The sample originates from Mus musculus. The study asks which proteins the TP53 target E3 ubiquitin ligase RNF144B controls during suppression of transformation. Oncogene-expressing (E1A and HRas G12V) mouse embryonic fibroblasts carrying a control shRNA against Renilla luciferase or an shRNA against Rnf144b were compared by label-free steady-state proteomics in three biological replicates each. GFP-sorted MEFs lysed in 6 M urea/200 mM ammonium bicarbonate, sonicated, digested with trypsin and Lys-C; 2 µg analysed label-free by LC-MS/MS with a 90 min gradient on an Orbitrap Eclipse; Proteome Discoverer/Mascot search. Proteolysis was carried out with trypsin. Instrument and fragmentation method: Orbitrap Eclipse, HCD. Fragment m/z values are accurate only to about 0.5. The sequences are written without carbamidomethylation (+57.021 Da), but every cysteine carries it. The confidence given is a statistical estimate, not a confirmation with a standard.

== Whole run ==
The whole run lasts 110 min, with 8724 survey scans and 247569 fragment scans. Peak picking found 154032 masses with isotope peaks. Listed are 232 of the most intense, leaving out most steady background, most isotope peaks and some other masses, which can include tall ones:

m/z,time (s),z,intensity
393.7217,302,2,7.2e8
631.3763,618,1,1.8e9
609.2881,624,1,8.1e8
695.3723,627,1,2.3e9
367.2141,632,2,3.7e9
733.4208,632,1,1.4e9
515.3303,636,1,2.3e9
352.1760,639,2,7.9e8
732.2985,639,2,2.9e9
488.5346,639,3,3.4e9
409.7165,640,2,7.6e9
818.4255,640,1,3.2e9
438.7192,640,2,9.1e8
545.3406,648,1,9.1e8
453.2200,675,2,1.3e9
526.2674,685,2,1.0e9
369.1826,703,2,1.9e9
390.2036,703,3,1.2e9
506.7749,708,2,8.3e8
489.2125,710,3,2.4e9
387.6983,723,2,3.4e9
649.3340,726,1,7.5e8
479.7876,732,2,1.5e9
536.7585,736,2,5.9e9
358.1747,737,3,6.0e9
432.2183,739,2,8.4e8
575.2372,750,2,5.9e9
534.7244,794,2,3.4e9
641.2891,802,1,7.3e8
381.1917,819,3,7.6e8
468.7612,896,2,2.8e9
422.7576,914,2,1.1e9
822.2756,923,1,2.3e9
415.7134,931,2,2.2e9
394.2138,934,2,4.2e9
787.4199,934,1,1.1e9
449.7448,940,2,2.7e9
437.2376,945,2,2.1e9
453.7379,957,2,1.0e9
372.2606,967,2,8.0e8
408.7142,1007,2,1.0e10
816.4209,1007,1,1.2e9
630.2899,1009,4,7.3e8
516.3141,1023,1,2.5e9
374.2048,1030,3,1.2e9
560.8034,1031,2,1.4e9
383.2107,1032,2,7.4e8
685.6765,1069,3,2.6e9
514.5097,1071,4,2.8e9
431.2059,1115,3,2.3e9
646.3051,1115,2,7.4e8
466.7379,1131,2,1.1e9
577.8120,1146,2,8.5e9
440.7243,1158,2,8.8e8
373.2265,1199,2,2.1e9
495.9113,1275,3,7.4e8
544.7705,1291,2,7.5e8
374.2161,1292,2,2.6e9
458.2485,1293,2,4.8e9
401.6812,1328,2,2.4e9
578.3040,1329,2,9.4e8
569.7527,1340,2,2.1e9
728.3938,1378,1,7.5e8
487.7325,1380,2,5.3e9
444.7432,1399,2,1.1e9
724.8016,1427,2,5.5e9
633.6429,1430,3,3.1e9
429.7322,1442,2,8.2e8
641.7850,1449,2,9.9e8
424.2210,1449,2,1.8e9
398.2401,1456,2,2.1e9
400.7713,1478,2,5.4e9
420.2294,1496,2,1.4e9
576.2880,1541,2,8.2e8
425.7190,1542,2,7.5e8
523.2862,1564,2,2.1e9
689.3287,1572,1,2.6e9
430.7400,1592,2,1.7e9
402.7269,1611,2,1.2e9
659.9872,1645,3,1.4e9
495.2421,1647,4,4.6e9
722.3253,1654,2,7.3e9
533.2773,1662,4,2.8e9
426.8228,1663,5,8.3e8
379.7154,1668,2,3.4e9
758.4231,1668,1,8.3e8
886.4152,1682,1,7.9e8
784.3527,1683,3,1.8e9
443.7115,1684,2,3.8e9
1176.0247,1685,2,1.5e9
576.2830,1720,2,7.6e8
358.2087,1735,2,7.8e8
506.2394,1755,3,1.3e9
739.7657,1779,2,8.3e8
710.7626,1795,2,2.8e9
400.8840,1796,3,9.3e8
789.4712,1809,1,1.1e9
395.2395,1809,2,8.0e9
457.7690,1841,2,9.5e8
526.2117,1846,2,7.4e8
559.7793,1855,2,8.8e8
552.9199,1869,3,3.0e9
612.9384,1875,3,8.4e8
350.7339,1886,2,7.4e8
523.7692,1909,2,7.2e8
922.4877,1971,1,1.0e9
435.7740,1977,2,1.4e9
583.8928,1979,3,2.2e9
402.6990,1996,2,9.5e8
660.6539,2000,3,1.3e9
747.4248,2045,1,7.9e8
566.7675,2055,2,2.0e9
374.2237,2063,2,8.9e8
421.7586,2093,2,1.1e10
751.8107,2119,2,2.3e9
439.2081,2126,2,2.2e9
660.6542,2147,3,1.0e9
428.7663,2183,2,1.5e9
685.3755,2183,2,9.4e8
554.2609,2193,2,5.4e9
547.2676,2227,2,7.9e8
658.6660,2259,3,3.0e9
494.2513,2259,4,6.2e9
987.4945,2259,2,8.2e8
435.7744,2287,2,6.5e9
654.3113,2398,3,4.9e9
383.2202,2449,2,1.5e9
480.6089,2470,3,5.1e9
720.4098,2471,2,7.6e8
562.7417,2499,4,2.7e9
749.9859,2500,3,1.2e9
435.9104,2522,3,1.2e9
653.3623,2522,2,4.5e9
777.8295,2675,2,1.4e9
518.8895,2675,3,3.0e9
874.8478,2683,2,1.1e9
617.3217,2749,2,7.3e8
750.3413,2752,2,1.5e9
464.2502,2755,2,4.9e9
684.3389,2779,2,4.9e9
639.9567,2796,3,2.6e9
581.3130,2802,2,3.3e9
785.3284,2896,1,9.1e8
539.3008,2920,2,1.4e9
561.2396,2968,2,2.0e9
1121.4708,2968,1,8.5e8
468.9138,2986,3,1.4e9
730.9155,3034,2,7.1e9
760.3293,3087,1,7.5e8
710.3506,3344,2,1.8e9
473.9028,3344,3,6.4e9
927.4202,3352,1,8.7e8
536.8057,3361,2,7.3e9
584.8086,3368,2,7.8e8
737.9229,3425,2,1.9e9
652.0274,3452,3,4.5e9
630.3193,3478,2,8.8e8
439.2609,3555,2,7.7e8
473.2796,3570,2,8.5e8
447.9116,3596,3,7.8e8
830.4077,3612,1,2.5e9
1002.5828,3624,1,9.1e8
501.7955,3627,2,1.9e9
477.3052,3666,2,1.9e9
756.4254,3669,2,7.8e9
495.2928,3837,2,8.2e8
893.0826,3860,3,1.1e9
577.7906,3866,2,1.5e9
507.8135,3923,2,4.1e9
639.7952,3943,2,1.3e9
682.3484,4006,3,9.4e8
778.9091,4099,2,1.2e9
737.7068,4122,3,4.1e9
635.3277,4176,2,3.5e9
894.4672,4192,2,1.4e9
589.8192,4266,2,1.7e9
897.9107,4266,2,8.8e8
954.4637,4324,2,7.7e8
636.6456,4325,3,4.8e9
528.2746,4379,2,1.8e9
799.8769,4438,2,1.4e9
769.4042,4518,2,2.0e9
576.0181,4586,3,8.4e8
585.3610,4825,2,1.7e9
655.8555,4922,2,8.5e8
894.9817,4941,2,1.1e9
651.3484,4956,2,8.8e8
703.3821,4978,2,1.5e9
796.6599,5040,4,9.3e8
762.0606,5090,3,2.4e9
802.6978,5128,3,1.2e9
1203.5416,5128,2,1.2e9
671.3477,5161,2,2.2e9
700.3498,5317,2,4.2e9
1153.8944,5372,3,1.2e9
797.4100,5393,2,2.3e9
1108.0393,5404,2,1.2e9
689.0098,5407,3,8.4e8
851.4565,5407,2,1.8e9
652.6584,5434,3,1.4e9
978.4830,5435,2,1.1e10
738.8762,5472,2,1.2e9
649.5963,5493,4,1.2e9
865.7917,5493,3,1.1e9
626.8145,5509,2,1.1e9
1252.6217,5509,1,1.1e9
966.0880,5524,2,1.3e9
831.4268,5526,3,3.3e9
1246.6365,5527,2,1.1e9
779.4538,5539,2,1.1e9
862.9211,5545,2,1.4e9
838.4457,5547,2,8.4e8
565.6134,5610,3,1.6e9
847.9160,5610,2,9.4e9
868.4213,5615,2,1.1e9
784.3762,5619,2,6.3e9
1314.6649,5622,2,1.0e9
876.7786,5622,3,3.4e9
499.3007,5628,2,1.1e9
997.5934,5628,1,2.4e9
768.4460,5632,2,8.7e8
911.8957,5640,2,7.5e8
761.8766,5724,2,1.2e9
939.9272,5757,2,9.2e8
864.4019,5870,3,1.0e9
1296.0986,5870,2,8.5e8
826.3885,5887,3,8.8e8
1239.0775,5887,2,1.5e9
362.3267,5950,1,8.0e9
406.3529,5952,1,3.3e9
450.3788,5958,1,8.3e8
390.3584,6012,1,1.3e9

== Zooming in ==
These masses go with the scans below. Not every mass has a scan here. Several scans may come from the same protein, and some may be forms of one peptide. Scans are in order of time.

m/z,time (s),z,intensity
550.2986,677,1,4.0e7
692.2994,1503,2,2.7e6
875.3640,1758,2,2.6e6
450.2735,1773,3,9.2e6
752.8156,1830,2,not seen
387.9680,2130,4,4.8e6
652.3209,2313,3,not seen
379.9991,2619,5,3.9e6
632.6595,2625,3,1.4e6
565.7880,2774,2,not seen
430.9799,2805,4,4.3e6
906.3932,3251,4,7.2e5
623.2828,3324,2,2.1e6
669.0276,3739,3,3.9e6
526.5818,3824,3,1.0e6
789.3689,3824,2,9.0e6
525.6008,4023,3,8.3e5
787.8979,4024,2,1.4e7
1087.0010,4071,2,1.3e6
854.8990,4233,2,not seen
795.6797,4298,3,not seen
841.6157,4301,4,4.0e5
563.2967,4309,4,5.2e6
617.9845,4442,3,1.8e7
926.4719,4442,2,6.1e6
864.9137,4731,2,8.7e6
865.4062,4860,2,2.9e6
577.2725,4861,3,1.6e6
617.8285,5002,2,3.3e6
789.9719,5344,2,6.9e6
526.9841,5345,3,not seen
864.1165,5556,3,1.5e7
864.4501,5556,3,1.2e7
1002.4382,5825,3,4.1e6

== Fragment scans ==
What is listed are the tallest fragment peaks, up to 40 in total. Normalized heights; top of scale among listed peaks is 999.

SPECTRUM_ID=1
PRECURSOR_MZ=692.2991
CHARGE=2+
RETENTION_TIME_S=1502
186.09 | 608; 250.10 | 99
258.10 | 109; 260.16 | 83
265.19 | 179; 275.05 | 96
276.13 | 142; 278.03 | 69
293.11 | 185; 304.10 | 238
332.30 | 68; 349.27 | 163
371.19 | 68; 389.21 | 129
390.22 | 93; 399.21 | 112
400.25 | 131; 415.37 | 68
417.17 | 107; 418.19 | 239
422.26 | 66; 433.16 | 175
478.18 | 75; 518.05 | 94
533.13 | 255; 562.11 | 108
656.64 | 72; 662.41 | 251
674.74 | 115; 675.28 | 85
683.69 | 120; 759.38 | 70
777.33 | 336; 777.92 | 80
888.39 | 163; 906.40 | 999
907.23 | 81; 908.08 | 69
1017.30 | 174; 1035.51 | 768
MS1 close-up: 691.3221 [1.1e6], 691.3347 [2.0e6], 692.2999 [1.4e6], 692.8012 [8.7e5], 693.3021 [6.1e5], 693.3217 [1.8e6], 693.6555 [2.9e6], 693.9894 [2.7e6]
Assignments: 260.16: y2 +IK; 418.19: y4 +GT; 533.13: y5 +N[Deamidated]; 662.41: y6 +E; 777.33: y7 +D; 389.21: y7^2; 906.40: y8 +E; 1035.51: y9 +E; 656.64: y11^2 +NY; 186.09: b2 +AN; 349.27: b3 +Y; 478.18: b4 +E; 400.25: y4-18; 759.38: y7-18; 888.39: y8-18; 907.23: y8 13C
Assignment: ANYEEDEN[Deamidated]GTIK, probability 0.99

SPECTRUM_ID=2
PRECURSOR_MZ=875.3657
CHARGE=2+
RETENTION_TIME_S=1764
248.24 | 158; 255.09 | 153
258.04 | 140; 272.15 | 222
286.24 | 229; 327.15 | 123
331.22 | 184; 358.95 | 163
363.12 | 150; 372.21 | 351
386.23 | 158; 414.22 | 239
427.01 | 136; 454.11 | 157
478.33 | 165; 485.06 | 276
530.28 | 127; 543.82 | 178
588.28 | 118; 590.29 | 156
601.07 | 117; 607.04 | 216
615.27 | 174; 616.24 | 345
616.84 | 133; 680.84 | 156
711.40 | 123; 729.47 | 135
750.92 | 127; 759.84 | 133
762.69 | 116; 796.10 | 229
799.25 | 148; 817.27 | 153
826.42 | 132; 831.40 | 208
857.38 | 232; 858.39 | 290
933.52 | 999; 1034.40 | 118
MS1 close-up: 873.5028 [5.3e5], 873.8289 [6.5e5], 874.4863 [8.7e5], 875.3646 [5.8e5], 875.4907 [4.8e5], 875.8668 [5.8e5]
Assignments: 248.24: y2 +TK; 363.12: y3 +D; 478.33: y4 +D; 607.04: y5 +E; 933.52: y8 +PTQ; 372.21: b5; 485.06: b6 +L; 817.27: b9 +DGC; 590.29: y5-17; 799.25: b9-18
Assignment: GDAGALDGCPTQEDDTK, probability 0.90

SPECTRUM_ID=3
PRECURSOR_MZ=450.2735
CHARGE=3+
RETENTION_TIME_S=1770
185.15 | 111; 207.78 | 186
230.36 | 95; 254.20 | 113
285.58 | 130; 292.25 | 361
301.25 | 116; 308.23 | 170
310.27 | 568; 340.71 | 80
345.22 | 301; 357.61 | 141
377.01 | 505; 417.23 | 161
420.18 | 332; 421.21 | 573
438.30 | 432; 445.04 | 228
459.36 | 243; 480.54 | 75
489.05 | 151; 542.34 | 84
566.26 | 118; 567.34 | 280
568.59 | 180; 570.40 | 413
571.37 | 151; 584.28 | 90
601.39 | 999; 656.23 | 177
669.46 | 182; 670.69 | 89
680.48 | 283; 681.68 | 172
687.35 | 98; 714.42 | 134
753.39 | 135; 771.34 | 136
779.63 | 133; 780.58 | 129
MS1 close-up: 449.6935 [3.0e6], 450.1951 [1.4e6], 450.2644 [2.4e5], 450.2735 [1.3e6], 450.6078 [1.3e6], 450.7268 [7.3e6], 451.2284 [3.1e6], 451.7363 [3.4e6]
Assignments: 567.34: y5; 680.48: y6 +L; 340.71: y6^2; 779.63: y7 +V; 345.22: b3 +RTS; 570.40: b5 +PQ; 669.46: b6 +V; 420.18: b8^2 +LG; 489.05: b9^2 +H; 542.34: a5; 571.37: b5 13C
Assignment: RTSPQVLGHILK, probability 0.99

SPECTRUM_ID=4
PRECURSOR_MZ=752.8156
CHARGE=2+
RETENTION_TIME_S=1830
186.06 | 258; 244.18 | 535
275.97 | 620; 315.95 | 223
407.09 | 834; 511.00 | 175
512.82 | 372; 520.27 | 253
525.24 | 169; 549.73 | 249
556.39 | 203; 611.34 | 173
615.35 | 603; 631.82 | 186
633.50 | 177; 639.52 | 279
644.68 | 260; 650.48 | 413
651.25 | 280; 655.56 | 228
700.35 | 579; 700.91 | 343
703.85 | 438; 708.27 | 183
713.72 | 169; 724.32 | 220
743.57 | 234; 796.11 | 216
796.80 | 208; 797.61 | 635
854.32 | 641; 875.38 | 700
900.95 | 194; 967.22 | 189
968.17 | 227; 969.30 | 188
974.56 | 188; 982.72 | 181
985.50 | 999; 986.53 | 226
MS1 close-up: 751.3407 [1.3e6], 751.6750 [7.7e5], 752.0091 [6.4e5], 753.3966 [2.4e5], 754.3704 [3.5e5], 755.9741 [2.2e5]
Assignments: 244.18: y2 +PK; 639.52: y5 +HEE; 854.32: y7 +SQ; 985.50: y8 +M; 549.73: y9^2 +L; 615.35: y10^2 +M; 275.97: b2 +DC; 407.09: b3 +M; 520.27: b4 +L; 986.53: y8 13C
Assignment: DCMLMSQHEEPK, probability 0.99

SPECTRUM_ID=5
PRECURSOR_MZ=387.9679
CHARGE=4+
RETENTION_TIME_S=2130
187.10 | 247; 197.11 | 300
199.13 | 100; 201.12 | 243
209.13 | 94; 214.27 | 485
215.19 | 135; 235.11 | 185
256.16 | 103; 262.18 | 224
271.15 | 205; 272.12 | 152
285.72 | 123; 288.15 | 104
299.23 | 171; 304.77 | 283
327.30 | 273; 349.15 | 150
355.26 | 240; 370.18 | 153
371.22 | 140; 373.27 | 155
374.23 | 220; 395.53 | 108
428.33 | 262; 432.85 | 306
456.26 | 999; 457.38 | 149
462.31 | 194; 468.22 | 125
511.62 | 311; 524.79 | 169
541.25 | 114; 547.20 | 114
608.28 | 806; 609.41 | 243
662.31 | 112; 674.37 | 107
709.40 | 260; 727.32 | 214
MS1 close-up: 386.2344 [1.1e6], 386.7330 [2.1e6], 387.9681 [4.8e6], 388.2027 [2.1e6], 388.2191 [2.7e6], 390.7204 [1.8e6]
Assignments: 374.23: y3 +NIK; 608.28: y5 +PH; 709.40: y6 +T; 547.20: y10^2; 214.27: b2 +GR; 327.30: b3 +I; 456.26: b4 +E; 197.11: b2-17; 299.23: a3; 462.31: y8^2 or b9-18^2; 511.62: y4 or b10-17^2; 457.38: b4 13C; 609.41: y5 13C
Assignment: GRIELGDVTPHNIK, probability 0.99

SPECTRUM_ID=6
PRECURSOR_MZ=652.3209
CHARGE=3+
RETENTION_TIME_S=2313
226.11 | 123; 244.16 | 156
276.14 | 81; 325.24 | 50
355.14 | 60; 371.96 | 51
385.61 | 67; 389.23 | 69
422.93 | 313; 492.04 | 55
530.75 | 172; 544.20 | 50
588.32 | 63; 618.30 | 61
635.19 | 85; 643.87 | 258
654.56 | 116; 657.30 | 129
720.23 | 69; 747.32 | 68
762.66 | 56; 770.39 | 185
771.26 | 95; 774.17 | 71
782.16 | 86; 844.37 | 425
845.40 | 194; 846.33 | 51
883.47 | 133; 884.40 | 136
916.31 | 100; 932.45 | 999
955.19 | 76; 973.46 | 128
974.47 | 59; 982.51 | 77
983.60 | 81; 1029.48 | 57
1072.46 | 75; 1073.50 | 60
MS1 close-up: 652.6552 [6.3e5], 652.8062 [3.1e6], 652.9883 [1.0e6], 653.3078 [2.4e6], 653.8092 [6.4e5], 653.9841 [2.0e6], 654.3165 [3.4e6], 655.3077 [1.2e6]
Assignments: 618.30: y5; 747.32: y6 +E; 844.37: y7 +P; 422.93: y7^2; 973.46: y8 +E; 1072.46: y9 +V; 657.30: b5; 770.39: b6 +I; 385.61: b6^2; 883.47: b7 +L; 982.51: b8 +V; 492.04: b8^2; 771.26: b6 13C; 845.40: y7 13C; 974.47: y8 13C; 1073.50: y9 13C
Assignment: ERQENILVEPEADEQR, probability 0.99

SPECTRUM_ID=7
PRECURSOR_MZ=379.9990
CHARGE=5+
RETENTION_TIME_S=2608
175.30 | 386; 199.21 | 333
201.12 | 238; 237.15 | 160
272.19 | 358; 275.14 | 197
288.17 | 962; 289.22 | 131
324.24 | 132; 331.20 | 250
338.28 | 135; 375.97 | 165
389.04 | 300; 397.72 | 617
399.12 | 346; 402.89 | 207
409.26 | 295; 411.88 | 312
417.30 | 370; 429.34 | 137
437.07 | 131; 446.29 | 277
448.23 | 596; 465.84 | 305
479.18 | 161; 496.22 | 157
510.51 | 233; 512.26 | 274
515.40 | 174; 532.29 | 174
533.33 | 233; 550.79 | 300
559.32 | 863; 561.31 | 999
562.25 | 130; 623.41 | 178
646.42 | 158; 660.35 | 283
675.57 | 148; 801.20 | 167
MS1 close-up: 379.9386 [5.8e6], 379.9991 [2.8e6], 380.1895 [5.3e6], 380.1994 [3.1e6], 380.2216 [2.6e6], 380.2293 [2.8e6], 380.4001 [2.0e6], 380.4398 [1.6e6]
Assignments: 175.30: y1 +R; 272.19: y2 +P; 409.26: y3 +H; 623.41: y5 +LT; 465.84: y8^2 +LGH; 515.40: y9^2 +V; 429.34: y11^3 +QQ; 237.15: b2 +VH; 199.21: b3^2 +C; 512.26: b4 +D
Assignment: VHCDVQQVLGHLTHPR, probability 0.99

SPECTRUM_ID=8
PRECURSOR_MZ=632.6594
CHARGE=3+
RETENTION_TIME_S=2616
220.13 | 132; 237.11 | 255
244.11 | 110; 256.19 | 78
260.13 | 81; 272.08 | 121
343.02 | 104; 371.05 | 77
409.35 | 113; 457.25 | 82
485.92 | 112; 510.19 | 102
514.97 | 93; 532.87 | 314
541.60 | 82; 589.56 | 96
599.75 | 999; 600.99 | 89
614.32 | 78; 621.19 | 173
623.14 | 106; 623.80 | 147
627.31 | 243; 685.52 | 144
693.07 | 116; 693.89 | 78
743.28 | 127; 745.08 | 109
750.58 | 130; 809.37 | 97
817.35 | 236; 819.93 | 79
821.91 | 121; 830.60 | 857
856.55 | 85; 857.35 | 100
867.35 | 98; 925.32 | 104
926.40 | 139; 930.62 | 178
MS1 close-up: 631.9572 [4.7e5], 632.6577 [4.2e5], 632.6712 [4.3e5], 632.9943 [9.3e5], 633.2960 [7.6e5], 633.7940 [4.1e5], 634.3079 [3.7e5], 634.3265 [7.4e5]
The same neutral mass as scan 7, in a different charge state and at about the same time. Recurring here: that scan's b2, y2 and y5.
Assignments: 272.08: y2 +PR; 510.19: y4 +TH; 623.14: y5 +L; 817.35: y7 +GH; 930.62: y8 +L; 693.07: y12^2; 750.58: y13^2 +D; 830.60: y14^2 +C; 599.75: y15^3 +H; 237.11: b2 +VH; 867.35: b7; 743.28: y6-17; 409.35: y3 or y7^2
Assignment: VHCDVQQVLGHLTHPR, probability 0.99

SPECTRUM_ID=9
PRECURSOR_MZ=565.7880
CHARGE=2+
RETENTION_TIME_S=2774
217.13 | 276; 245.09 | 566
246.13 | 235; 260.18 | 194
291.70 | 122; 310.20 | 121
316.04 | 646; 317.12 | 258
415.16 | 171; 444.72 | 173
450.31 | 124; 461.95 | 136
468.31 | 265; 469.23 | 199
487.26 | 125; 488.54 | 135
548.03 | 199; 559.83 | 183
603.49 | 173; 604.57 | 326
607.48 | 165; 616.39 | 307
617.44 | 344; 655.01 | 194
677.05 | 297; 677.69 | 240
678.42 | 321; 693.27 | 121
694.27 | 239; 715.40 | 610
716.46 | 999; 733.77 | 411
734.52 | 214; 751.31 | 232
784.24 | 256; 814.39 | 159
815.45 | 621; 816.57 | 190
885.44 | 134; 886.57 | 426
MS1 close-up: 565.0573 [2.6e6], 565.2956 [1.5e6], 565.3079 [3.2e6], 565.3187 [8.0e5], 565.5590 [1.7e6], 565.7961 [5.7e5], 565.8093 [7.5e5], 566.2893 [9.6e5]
Assignments: 488.54: y4; 617.44: y5 +E; 716.46: y6 +V; 815.45: y7 +V; 886.57: y8 +A; 245.09: b2 +DE; 316.04: b3 +A; 415.16: b4 +V; 885.44: b8; 217.13: a2; 816.57: y7 13C
Assignment: DEAVVEQ[Deamidated]IAR, probability 0.75; anything else, probability 0.25

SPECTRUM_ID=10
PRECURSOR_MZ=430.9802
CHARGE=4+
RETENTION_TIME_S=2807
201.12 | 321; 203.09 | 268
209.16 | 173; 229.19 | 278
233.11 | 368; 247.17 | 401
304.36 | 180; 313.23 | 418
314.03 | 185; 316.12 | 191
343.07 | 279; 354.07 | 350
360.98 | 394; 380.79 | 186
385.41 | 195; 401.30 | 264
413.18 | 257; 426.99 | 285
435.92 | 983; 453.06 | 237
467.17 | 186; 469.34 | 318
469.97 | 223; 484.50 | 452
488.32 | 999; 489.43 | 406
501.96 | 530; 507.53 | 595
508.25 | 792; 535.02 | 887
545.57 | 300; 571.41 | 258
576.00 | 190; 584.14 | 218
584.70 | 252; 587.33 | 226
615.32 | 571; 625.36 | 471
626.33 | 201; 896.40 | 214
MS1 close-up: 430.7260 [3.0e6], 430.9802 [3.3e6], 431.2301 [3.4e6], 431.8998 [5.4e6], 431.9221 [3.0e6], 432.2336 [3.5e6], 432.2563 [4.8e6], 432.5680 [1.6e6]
Assignments: 401.30: y3 +IIR; 488.32: y4 +S; 625.36: y5 +H; 313.23: y5^2; 484.50: y8^2 +N[Deamidated]NL; 535.02: y9^2 +T; 584.70: y10^2 +V; 469.34: y12^3 +TH; 545.57: y14^3 +LD; 201.12: b2 +SL; 316.12: b3 +D; 489.43: y4 13C; 626.33: y5 13C
Assignment: SLDTHVTN[Deamidated]NLHSIIR, probability 0.60; SLDTHVTNN[Deamidated]LHSIIR, probability 0.35

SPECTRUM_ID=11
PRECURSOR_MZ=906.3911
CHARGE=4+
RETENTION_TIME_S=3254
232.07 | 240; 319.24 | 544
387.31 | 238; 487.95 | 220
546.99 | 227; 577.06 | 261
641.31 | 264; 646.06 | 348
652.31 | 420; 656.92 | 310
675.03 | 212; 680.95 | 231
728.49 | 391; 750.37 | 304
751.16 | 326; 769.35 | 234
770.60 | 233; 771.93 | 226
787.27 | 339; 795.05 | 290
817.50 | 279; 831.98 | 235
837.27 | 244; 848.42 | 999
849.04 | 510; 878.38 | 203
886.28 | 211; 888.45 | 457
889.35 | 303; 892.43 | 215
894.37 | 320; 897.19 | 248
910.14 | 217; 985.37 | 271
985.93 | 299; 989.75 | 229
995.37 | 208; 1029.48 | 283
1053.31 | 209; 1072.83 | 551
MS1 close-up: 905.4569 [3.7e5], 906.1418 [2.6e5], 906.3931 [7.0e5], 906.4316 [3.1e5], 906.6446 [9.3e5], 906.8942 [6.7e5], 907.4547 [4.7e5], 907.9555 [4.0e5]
Assignments: 319.24: y3 +SGR; 652.31: y6 +PHV; 750.37: y13^2; 848.42: y15^2 +PV; 985.93: y17^2 +CN[Deamidated]; 1029.48: y18^2 +S; 1072.83: y19^2 +S; 577.06: b5; 837.27: b7 +PY; 894.37: b8 +G; 995.37: b9 +T; 232.07: y2 or b2; 1053.31: b19-18^2 or y9
Assignment: ACACNPYGTVQQQSSCN[Deamidated]PVTGQCQCLPHVSGR, probability 0.80; anything else, probability 0.20

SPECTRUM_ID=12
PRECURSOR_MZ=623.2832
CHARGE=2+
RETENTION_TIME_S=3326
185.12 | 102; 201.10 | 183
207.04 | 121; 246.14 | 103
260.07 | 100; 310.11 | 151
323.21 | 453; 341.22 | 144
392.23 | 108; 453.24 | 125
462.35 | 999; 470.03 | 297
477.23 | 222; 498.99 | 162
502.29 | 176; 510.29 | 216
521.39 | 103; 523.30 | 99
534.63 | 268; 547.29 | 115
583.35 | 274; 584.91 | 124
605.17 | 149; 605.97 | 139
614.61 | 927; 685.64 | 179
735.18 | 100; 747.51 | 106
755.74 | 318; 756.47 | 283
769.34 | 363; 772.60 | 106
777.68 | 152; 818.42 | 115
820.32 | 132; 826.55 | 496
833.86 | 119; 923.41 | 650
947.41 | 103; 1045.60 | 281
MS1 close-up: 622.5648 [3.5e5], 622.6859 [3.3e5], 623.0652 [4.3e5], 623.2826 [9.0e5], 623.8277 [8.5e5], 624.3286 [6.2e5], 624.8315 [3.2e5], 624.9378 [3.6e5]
Assignments: 310.11: y2 +YK; 470.03: y3 +C; 583.35: y4 +L; 769.34: y6 +GE; 826.55: y7 +G; 923.41: y8 +P; 462.35: y8^2; 323.21: b3 +[Gln->pyro-Glu]-QPN; 477.23: b5 +PG; 392.23: a4; 453.24: y3-17 or y8-18^2; 614.61: p-18^2
Assignment: [Gln->pyro-Glu]-QPNPGGELCYK, probability 0.99

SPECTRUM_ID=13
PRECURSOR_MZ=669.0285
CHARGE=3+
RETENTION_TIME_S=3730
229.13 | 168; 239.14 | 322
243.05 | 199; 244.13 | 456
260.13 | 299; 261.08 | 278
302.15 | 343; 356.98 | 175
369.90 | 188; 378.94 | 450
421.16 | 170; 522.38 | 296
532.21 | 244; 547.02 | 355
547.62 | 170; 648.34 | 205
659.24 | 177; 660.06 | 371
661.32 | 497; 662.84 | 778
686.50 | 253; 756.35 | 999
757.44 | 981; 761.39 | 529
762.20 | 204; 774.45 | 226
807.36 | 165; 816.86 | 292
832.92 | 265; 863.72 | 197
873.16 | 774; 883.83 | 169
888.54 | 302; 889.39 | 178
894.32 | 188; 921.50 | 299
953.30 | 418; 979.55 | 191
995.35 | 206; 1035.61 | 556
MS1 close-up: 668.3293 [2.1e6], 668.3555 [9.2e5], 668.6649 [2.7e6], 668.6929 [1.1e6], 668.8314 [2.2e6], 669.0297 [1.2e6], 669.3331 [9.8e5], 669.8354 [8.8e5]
Assignments: 260.13: y2 +LK; 953.30: y16^2; 229.13: b2 +VE; 659.24: b11^2; 816.86: b14^2 +NTT
Assignment: VEMEIVNMLEKNTTLLK, probability 0.90

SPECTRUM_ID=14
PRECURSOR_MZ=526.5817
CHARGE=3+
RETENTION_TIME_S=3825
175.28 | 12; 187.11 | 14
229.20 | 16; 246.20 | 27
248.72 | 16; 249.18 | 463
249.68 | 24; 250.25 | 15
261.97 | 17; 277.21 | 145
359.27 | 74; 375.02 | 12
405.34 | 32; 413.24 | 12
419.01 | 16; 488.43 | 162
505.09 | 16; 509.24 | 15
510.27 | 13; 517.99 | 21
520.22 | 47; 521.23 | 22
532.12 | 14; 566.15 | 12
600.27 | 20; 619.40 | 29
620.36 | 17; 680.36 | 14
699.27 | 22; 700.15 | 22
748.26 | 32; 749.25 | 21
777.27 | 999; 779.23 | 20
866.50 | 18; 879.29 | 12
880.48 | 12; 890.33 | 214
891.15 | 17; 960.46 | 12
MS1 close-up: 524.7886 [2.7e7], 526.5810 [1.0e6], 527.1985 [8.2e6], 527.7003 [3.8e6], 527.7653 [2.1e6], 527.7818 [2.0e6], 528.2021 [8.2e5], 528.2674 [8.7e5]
Assignments: 405.34: y3 +TER; 520.22: y4 +D; 619.40: y5 +V; 748.26: y6 +E; 600.27: b5; 699.27: b6 +V
Assignment: TPLQCVMEVDTER, probability 0.90

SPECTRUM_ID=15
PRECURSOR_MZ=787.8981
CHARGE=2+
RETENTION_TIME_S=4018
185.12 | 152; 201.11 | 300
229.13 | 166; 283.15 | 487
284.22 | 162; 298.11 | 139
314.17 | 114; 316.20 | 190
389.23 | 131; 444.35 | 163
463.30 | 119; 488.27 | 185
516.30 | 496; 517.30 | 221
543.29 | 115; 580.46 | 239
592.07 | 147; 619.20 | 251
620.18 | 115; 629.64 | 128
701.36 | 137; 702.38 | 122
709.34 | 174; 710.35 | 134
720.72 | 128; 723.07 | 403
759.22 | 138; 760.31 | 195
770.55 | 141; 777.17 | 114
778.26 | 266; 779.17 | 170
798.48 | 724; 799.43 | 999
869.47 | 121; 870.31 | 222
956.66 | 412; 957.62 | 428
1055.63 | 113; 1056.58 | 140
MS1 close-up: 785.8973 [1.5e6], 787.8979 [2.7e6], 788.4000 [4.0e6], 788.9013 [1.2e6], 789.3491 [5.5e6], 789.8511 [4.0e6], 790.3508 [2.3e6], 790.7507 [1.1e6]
Assignments: 516.30: y5; 701.36: y7 +GK; 798.48: y8 +P; 869.47: y9 +A; 956.66: y10 +S; 1055.63: y11 +V; 229.13: b2 +MP; 316.20: b3 +S; 463.30: b4 +F; 619.20: b6 +GV; 314.17: y3-18; 298.11: b3-18; 201.11: a2; 517.30: y5 13C; 620.18: b6 13C
Assignment: MPSFGVSAPGKPSLEA, probability 0.99

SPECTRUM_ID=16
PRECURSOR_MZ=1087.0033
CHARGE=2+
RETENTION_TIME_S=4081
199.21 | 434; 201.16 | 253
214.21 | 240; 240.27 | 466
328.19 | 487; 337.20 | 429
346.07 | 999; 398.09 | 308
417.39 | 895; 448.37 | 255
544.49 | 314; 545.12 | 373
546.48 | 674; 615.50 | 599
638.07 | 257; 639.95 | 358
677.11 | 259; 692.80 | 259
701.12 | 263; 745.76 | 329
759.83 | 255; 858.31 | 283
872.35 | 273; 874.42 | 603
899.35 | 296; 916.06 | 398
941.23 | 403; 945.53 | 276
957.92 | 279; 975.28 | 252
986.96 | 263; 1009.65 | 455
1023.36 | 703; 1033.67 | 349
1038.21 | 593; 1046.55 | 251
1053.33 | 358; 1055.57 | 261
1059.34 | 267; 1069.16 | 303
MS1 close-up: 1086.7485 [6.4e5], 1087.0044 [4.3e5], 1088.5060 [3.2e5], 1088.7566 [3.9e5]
Assignments: nothing assigned
Assignment: unknown

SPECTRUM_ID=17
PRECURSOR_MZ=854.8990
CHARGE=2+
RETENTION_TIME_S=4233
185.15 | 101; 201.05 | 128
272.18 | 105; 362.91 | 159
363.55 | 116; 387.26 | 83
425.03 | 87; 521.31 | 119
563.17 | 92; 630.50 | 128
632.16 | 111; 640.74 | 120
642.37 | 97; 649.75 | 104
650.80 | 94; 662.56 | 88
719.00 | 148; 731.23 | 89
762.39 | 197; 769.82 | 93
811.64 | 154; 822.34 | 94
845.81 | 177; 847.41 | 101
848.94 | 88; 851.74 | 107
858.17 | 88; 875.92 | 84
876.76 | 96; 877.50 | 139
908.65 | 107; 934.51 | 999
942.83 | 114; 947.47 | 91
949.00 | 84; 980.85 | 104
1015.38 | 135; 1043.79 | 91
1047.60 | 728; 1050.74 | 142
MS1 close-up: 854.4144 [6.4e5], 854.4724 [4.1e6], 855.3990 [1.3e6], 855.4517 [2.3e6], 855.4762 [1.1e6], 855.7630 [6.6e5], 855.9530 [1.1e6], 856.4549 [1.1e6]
Assignments: 521.31: y4; 762.39: y6 +IQ; 877.50: y7 +D; 934.51: y8 +G; 1047.60: y9 +L; 201.05: b2 +AE; 563.17: b5 +SCD; 947.47: b9; 845.81: p-18^2
Assignment: AESCDVLGDIQTCIK, probability 0.99

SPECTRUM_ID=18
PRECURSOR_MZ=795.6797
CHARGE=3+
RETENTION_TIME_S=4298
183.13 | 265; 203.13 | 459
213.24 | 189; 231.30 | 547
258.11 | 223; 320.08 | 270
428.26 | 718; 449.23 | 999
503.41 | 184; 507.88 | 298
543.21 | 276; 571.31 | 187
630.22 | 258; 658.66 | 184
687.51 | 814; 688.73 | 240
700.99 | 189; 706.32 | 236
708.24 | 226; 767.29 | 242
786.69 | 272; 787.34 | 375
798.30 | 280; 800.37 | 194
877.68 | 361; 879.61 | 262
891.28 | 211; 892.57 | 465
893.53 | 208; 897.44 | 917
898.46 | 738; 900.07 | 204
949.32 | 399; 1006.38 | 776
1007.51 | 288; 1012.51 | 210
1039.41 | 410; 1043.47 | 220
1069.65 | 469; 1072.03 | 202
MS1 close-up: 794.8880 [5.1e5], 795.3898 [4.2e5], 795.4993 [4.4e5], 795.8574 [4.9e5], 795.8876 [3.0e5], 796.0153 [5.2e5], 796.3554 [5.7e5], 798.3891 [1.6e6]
Assignments: 428.26: y4; 543.21: y5 +N[Deamidated]; 630.22: y6 +S; 800.37: y8 +LG; 897.44: y9 +P; 449.23: y9^2; 1012.51: y10 +D; 1069.65: y11 +G; 949.32: b7; 1006.38: b8 +G; 658.66: b10^2 +YF; 767.29: y15-18^2; 687.51: b11^2 or y7; 1007.51: b8 13C
Assignment: RCELCDDGYFGDPLGSN[Deamidated]GPVR, probability 0.90

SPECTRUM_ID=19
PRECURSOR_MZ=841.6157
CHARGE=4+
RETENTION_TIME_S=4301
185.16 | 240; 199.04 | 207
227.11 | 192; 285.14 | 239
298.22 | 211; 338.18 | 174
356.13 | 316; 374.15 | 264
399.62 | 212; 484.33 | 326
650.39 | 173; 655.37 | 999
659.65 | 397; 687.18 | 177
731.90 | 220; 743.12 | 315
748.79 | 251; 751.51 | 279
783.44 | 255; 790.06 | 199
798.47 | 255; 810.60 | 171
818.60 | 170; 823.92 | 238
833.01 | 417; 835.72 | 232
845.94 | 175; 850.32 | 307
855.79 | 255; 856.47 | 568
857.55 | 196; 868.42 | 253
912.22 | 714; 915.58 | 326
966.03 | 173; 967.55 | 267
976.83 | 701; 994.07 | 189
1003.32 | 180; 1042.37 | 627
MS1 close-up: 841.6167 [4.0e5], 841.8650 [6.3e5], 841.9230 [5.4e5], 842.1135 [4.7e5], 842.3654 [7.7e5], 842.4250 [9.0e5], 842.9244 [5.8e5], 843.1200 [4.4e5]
Assignments: 659.65: y12^2; 868.42: y16^2; 912.22: y17^2 +S; 976.83: y18^2 +E; 1042.37: y19^2 +M; 823.92: y22^3 +EEQ; 856.47: y23^3 +P; 185.16: b2 +IA; 298.22: b3 +L; 798.47: b8; 655.37: y6-17; 967.55: y18-18^2
Assignment: IALESVGQPEEQMESGNCSGGDDDWTHLSSK, probability 0.90

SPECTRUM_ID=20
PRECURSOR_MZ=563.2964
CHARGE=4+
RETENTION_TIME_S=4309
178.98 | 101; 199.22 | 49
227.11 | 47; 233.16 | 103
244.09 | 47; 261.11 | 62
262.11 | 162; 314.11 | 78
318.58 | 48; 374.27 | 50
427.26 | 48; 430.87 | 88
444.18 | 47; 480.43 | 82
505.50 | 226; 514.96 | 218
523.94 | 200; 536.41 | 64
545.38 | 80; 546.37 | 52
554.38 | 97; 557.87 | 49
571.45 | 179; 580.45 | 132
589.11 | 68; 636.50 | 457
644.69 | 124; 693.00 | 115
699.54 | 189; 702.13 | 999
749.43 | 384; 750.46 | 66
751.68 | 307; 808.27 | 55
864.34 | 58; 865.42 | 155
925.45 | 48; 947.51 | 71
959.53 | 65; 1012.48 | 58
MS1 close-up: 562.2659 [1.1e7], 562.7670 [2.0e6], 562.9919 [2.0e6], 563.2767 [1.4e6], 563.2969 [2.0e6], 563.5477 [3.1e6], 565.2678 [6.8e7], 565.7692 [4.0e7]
Assignments: 262.11: y2 +SR; 505.50: y4 +QD; 636.50: y5 +M; 749.43: y6 +L; 536.41: b4; 374.27: b6^2 +PN; 430.87: b7^2 +I; 959.53: b8 +V; 480.43: b8^2; 523.94: b9^2 +S; 580.45: b10^2 +L; 644.69: b11^2 +Q; 702.13: b12^2 +D; 751.68: b13^2 +V; 808.27: b14^2 +L; 514.96: b9-18^2; 571.45: b10-18^2; 693.00: b12-18^2 or b18^3; 750.46: y6 13C
Assignment: ELRHPNIVSLQDVLMQDSR, probability 0.99

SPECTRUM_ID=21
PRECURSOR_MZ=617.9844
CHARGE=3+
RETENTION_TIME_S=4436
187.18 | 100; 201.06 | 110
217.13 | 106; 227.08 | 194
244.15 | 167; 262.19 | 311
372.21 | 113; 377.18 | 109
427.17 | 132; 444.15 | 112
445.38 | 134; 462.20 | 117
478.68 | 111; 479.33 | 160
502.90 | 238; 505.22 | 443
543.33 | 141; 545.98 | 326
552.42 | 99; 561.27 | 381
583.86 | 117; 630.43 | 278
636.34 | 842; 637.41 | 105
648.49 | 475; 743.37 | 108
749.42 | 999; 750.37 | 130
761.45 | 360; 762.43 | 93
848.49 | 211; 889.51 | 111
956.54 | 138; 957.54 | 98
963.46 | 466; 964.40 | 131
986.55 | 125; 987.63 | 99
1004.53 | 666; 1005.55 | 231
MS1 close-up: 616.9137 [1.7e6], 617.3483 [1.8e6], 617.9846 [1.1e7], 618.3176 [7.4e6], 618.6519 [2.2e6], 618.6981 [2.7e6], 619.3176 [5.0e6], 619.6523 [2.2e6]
Against scan 20, this peptide measures about 398.23 Da lighter. Shared peaks include scan 20's y2, y4, y5 and y6. Shifted by that mass, divided by the ion's charge: that scan's b8 to 561.27 (b5 here), b11^2 to 445.38 (b8^2 here), b12^2 to 502.90 (b9^2 here), b13^2 to 552.42 (b10^2 here).
Assignments: 262.19: y2 +SR; 377.18: y3 +D; 505.22: y4 +Q; 636.34: y5 +M; 749.42: y6 +L; 848.49: y7 +V; 963.46: y8 +D; 462.20: b4; 561.27: b5 +V; 648.49: b6 +S; 761.45: b7 +L; 889.51: b8 +Q; 445.38: b8^2; 1004.53: b9 +D; 502.90: b9^2; 552.42: b10^2 +V; 244.15: y2-18; 217.13: b2-18; 630.43: b6-18; 986.55: b9-18; 543.33: b5-18 or b10-18^2; 743.37: b7-18 or y13-18^2; 637.41: y5 13C; 750.37: y6 13C; 762.43: b7 13C; 964.40: y8 13C; 987.63: b9-18 13C; 1005.55: b9 13C
Assignment: HPNIVSLQDVLMQDSR, probability 0.99

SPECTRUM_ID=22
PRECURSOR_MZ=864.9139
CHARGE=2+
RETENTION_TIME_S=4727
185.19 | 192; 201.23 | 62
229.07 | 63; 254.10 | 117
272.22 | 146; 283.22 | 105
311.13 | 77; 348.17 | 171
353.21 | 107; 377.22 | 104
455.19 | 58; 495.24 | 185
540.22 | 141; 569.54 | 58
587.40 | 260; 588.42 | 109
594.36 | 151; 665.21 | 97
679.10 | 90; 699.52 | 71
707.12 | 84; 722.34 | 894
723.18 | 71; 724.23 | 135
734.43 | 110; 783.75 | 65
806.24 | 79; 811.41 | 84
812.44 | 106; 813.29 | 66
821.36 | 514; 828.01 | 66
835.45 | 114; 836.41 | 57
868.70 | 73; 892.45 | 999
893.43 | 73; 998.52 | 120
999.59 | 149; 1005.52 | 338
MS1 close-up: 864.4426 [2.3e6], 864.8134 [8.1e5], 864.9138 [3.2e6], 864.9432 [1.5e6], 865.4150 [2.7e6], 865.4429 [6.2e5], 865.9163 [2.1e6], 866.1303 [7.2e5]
Assignments: 594.36: y4; 665.21: y5 +A; 722.34: y6 +G; 821.36: y7 +V; 892.45: y8 +A; 1005.52: y9 +I; 185.19: b2 +LA; 348.17: b3 +Y; 724.23: b6 +FND; 495.24: y3 or b4; 723.18: y6 13C; 893.43: y8 13C
Assignment: LAYFNDIAVGAVCCR, probability 0.99

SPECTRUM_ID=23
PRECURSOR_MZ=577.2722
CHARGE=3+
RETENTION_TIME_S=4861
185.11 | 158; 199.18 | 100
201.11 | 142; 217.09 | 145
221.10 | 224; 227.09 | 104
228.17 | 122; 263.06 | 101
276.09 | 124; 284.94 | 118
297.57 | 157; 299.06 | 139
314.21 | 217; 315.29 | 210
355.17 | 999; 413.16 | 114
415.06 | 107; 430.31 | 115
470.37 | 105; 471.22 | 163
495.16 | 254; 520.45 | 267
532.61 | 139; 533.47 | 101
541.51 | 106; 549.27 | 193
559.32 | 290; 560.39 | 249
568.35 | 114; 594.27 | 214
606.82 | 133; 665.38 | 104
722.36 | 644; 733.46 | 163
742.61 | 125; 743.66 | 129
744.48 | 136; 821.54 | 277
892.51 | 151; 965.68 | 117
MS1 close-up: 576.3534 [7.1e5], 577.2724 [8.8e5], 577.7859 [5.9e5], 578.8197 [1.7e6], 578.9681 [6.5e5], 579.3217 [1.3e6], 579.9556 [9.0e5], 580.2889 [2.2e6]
Relative to scan 22, the neutral mass is about 0.98 Da heavier. Recurring here: that scan's b2, y4, y5, y6, y7 and y8.
Assignments: 495.16: y3 +CCR; 594.27: y4 +V; 665.38: y5 +A; 722.36: y6 +G; 821.54: y7 +V; 892.51: y8 +A; 185.11: b2 +LA
Assignment: LAYFN[Deamidated]DIAVGAVCCR, probability 0.90

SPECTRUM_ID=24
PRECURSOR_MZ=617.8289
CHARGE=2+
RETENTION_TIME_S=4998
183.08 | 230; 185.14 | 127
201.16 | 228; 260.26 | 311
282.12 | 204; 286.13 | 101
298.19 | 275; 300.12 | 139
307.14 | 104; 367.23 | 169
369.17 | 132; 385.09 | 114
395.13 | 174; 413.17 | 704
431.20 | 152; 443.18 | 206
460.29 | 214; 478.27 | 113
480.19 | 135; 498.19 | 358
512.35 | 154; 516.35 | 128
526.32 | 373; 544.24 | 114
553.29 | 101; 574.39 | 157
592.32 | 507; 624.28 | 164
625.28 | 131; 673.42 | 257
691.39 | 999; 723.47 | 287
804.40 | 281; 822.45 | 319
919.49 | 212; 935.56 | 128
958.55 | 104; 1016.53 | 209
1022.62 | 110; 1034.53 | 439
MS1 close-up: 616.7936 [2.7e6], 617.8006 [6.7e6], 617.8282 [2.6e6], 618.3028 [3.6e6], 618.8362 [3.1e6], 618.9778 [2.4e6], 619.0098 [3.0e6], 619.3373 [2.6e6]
Assignments: 307.14: y2 +CK; 553.29: y4 +FV; 624.28: y5 +A; 723.47: y6 +V; 822.45: y7 +V; 935.56: y8 +L; 1022.62: y9 +S; 300.12: b3 +DPS; 413.17: b4 +L; 512.35: b5 +V; 804.40: y7-18; 282.12: b3-18; 395.13: b4-18; 185.14: a2
Assignment: DPSLVVAFVCK, probability 0.99

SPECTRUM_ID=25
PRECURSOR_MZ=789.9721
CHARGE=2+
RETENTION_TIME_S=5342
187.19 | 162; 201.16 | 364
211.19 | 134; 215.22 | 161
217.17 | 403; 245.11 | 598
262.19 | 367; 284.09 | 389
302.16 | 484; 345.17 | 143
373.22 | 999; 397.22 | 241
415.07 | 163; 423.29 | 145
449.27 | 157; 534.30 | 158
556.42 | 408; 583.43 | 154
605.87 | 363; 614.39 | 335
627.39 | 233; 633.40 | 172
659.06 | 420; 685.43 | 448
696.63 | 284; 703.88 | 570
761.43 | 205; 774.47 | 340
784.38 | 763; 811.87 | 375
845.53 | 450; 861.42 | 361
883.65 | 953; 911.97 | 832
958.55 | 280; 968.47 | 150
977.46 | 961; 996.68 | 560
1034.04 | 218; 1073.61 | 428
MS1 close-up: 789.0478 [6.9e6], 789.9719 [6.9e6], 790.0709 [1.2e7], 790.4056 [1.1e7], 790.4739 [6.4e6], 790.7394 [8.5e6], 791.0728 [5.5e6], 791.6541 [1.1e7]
Assignments: 614.39: y5; 685.43: y6 +A; 784.38: y7 +V; 883.65: y8 +V; 996.68: y9 +L; 245.11: b2 +PF; 373.22: b3 +Q; 583.43: b5 +PL; 696.63: b6 +L; 217.17: a2; 345.17: a3
Assignment: PFQPLLVVAPTQLR, probability 0.99

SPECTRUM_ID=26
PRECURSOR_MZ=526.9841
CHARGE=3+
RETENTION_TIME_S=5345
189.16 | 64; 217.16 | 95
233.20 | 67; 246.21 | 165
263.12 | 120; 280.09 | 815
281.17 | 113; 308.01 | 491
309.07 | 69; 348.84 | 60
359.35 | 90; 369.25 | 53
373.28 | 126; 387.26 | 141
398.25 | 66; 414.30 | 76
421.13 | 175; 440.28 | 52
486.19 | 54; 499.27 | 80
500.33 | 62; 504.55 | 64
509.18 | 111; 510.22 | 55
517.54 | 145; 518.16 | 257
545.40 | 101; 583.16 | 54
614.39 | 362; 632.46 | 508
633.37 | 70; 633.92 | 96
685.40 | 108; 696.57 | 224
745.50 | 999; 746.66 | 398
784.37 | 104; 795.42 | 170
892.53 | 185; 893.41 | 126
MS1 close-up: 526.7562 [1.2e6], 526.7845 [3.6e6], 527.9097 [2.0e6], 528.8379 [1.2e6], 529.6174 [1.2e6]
The same neutral mass as scan 25, in a different charge state and at about the same time. Recurring here: that scan's b3, b5, b6, y5, y6 and y7.
Assignments: 517.54: y4; 614.39: y5 +P; 308.01: y5^2; 685.40: y6 +A; 784.37: y7 +V; 373.28: b3 +PFQ; 583.16: b5 +PL; 696.57: b6 +L; 795.42: b7 +V; 217.16: a2
Assignment: PFQPLLVVAPTQLR, probability 0.99

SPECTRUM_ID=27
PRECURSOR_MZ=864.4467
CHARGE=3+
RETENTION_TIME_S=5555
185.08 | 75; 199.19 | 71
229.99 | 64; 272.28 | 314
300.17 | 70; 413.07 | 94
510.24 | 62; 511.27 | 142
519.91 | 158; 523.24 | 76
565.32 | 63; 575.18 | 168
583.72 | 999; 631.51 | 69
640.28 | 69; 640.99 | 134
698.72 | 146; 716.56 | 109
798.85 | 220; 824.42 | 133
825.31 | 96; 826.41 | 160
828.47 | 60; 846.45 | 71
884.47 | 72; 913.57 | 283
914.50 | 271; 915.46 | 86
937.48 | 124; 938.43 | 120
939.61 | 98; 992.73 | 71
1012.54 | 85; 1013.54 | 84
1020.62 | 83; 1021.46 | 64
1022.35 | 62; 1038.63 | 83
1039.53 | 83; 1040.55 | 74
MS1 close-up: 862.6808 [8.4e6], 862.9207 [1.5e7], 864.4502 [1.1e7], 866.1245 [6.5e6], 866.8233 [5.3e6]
Assignments: 272.28: y2 +PR; 583.72: y5 +PTL; 698.72: y6 +D; 826.41: y7 +Q; 913.57: y8 +S; 1012.54: y9 +V; 884.47: y16^2; 824.42: b7; 413.07: b7^2; 937.48: b8 +L; 1038.63: b9 +T; 519.91: b9^2; 640.99: b11^2 +Q[Deamidated]I; 565.32: y5-18; 1020.62: b9-18; 1021.46: b9-18 13C
Assignment: ITHEVDELTQ[Deamidated]IIADVSQDPTLPR, probability 0.45; ITHEVDELTQIIADVSQDPTLPR at M+1, probability 0.20; ITHEVDELTQIIADVSQ[Deamidated]DPTLPR, probability 0.10; anything else, probability 0.25

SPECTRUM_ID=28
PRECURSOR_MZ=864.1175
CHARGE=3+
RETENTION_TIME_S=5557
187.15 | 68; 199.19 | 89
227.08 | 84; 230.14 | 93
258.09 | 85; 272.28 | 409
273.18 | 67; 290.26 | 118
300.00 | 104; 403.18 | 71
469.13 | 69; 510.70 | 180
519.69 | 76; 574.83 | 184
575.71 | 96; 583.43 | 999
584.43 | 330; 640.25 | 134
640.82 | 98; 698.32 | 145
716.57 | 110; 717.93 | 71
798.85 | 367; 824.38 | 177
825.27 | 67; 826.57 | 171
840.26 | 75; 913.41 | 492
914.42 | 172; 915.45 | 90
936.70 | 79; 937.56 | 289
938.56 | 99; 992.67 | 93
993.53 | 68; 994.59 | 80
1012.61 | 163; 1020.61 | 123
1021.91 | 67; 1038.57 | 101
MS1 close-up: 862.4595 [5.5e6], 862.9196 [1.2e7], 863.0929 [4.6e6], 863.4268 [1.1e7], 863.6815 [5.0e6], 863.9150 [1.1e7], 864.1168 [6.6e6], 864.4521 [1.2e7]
Assignments: 272.28: y2 +PR; 583.43: y5 +PTL; 698.32: y6 +D; 826.57: y7 +Q; 913.41: y8 +S; 1012.61: y9 +V; 824.38: b7; 937.56: b8 +L; 1038.57: b9 +T; 519.69: b9^2; 640.25: b11^2 +QI; 994.59: y9-18; 1020.61: b9-18; 187.15: a2; 584.43: y5 13C; 825.27: b7 13C; 914.42: y8 13C; 938.56: b8 13C
Assignment: ITHEVDELTQIIADVSQDPTLPR, probability 0.99

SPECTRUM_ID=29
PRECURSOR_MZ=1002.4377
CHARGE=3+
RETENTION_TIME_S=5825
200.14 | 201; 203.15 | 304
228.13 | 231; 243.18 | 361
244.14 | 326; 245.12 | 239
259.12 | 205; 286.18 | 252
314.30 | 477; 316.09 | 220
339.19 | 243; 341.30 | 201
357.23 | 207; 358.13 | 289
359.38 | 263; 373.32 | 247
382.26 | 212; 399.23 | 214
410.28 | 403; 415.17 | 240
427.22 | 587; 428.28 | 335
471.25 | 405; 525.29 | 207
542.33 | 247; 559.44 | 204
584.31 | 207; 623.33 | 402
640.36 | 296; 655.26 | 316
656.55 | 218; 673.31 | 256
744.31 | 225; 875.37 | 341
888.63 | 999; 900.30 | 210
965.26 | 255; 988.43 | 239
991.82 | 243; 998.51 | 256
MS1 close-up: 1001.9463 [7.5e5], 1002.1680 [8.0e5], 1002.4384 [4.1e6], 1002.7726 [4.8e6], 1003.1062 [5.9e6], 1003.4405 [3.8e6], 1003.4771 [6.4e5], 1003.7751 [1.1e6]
Assignments: 203.15: y2 +LA; 673.31: y6; 744.31: y7 +A; 875.37: y8 +M; 243.18: b3 +AGN; 314.30: b4 +A; 427.22: b5 +L; 640.36: b8 +GGV; 998.51: b11 +DNE; 900.30: b18^2; 965.26: b19^2 +E; 542.33: y5-18; 988.43: y9-18; 623.33: b8-17; 286.18: a4; 399.23: a5
Assignment: AGNALGGVDNEEEEELGDEAMMALDQNLA, probability 0.90

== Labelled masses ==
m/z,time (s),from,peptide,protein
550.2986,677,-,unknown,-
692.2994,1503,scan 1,ANYEEDEN[Deamidated]GTIK,Mphosph6
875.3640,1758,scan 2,GDAGALDGCPTQEDDTK,Ahnak2
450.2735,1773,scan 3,RTSPQVLGHILK,Nufip2
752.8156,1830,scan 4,DCMLMSQHEEPK,Ipo11
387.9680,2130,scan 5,GRIELGDVTPHNIK,a variant or close relative of Naa50
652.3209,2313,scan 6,ERQENILVEPEADEQR,Gins4
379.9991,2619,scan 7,VHCDVQQVLGHLTHPR,Ttll12
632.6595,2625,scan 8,VHCDVQQVLGHLTHPR,Ttll12
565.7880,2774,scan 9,DEAVVEQ[Deamidated]IAR (uncertain),"Mybbp1a, if the peptide is right"
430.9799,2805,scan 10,SLDTHVTN[Deamidated]NLHSIIR (site uncertain),Ttll12
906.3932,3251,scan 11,ACACNPYGTVQQQSSCN[Deamidated]PVTGQCQCLPHVSGR (uncertain),"Lamc1, if the peptide is right"
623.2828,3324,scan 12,[Gln->pyro-Glu]-QPNPGGELCYK,Ttll12
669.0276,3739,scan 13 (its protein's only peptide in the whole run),VEMEIVNMLEKNTTLLK,Tmod1 (rests on one peptide)
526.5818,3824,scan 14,TPLQCVMEVDTER,Abcf2
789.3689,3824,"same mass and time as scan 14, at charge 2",TPLQCVMEVDTER,Abcf2
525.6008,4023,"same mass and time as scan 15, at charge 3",MPSFGVSAPGKPSLEA,Ahnak2
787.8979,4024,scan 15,MPSFGVSAPGKPSLEA,Ahnak2
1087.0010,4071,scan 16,unknown,-
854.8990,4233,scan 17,AESCDVLGDIQTCIK,Mybbp1a
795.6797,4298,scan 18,RCELCDDGYFGDPLGSN[Deamidated]GPVR,Lamc1
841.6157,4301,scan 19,IALESVGQPEEQMESGNCSGGDDDWTHLSSK,Sqstm1
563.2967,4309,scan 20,ELRHPNIVSLQDVLMQDSR,Cdk1
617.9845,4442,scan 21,HPNIVSLQDVLMQDSR,Cdk1
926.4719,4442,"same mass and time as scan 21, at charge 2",HPNIVSLQDVLMQDSR,Cdk1
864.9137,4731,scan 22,LAYFNDIAVGAVCCR,Naa50
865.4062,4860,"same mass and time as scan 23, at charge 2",LAYFN[Deamidated]DIAVGAVCCR,Naa50
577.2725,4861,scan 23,LAYFN[Deamidated]DIAVGAVCCR,Naa50
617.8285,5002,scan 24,DPSLVVAFVCK,Elac2
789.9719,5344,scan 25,PFQPLLVVAPTQLR,Elac2
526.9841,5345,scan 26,PFQPLLVVAPTQLR,Elac2
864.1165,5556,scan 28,ITHEVDELTQIIADVSQDPTLPR,Polr2i
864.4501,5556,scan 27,ITHEVDELTQ[Deamidated]IIADVSQDPTLPR (only a guess),"Polr2i, if the peptide is right"
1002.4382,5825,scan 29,AGNALGGVDNEEEEELGDEAMMALDQNLA,Mybbp1a

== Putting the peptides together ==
- Scans 2 and 15: 2 peptides of AHNAK nucleoprotein 2 (Ahnak2, A0A7N9VR94). These scans cover residues 342-358 and 501-516 of its 3501 residues.
- Scans 5, 22 and 23: 2 peptides of N-alpha-acetyltransferase 50 (Naa50, Q6PGB6) or of its close relatives.
- Scans 7, 8, 10 and 12: 3 peptides of Tubulin--tyrosine ligase-like protein 12 (Ttll12, Q3UDE2). These scans cover residues 85-95, 302-317 and 421-435 of its 639 residues.
- Scans 17 and 29: 2 peptides of Myb-binding protein 1A (Mybbp1a, Q7TPV4). These scans cover residues 609-623 and 765-793 of its 1344 residues. Scan 9 may belong here too.
- Scans 20 and 21: 2 peptides of Cyclin-dependent kinase 1 (Cdk1, P11440). These scans cover residues 57-75 of its 297 residues.
- Scans 24, 25 and 26: 2 peptides of Zinc phosphodiesterase ELAC protein 2 (Elac2, Q80Y81). These scans cover residues 232-242 and 568-581 of its 831 residues.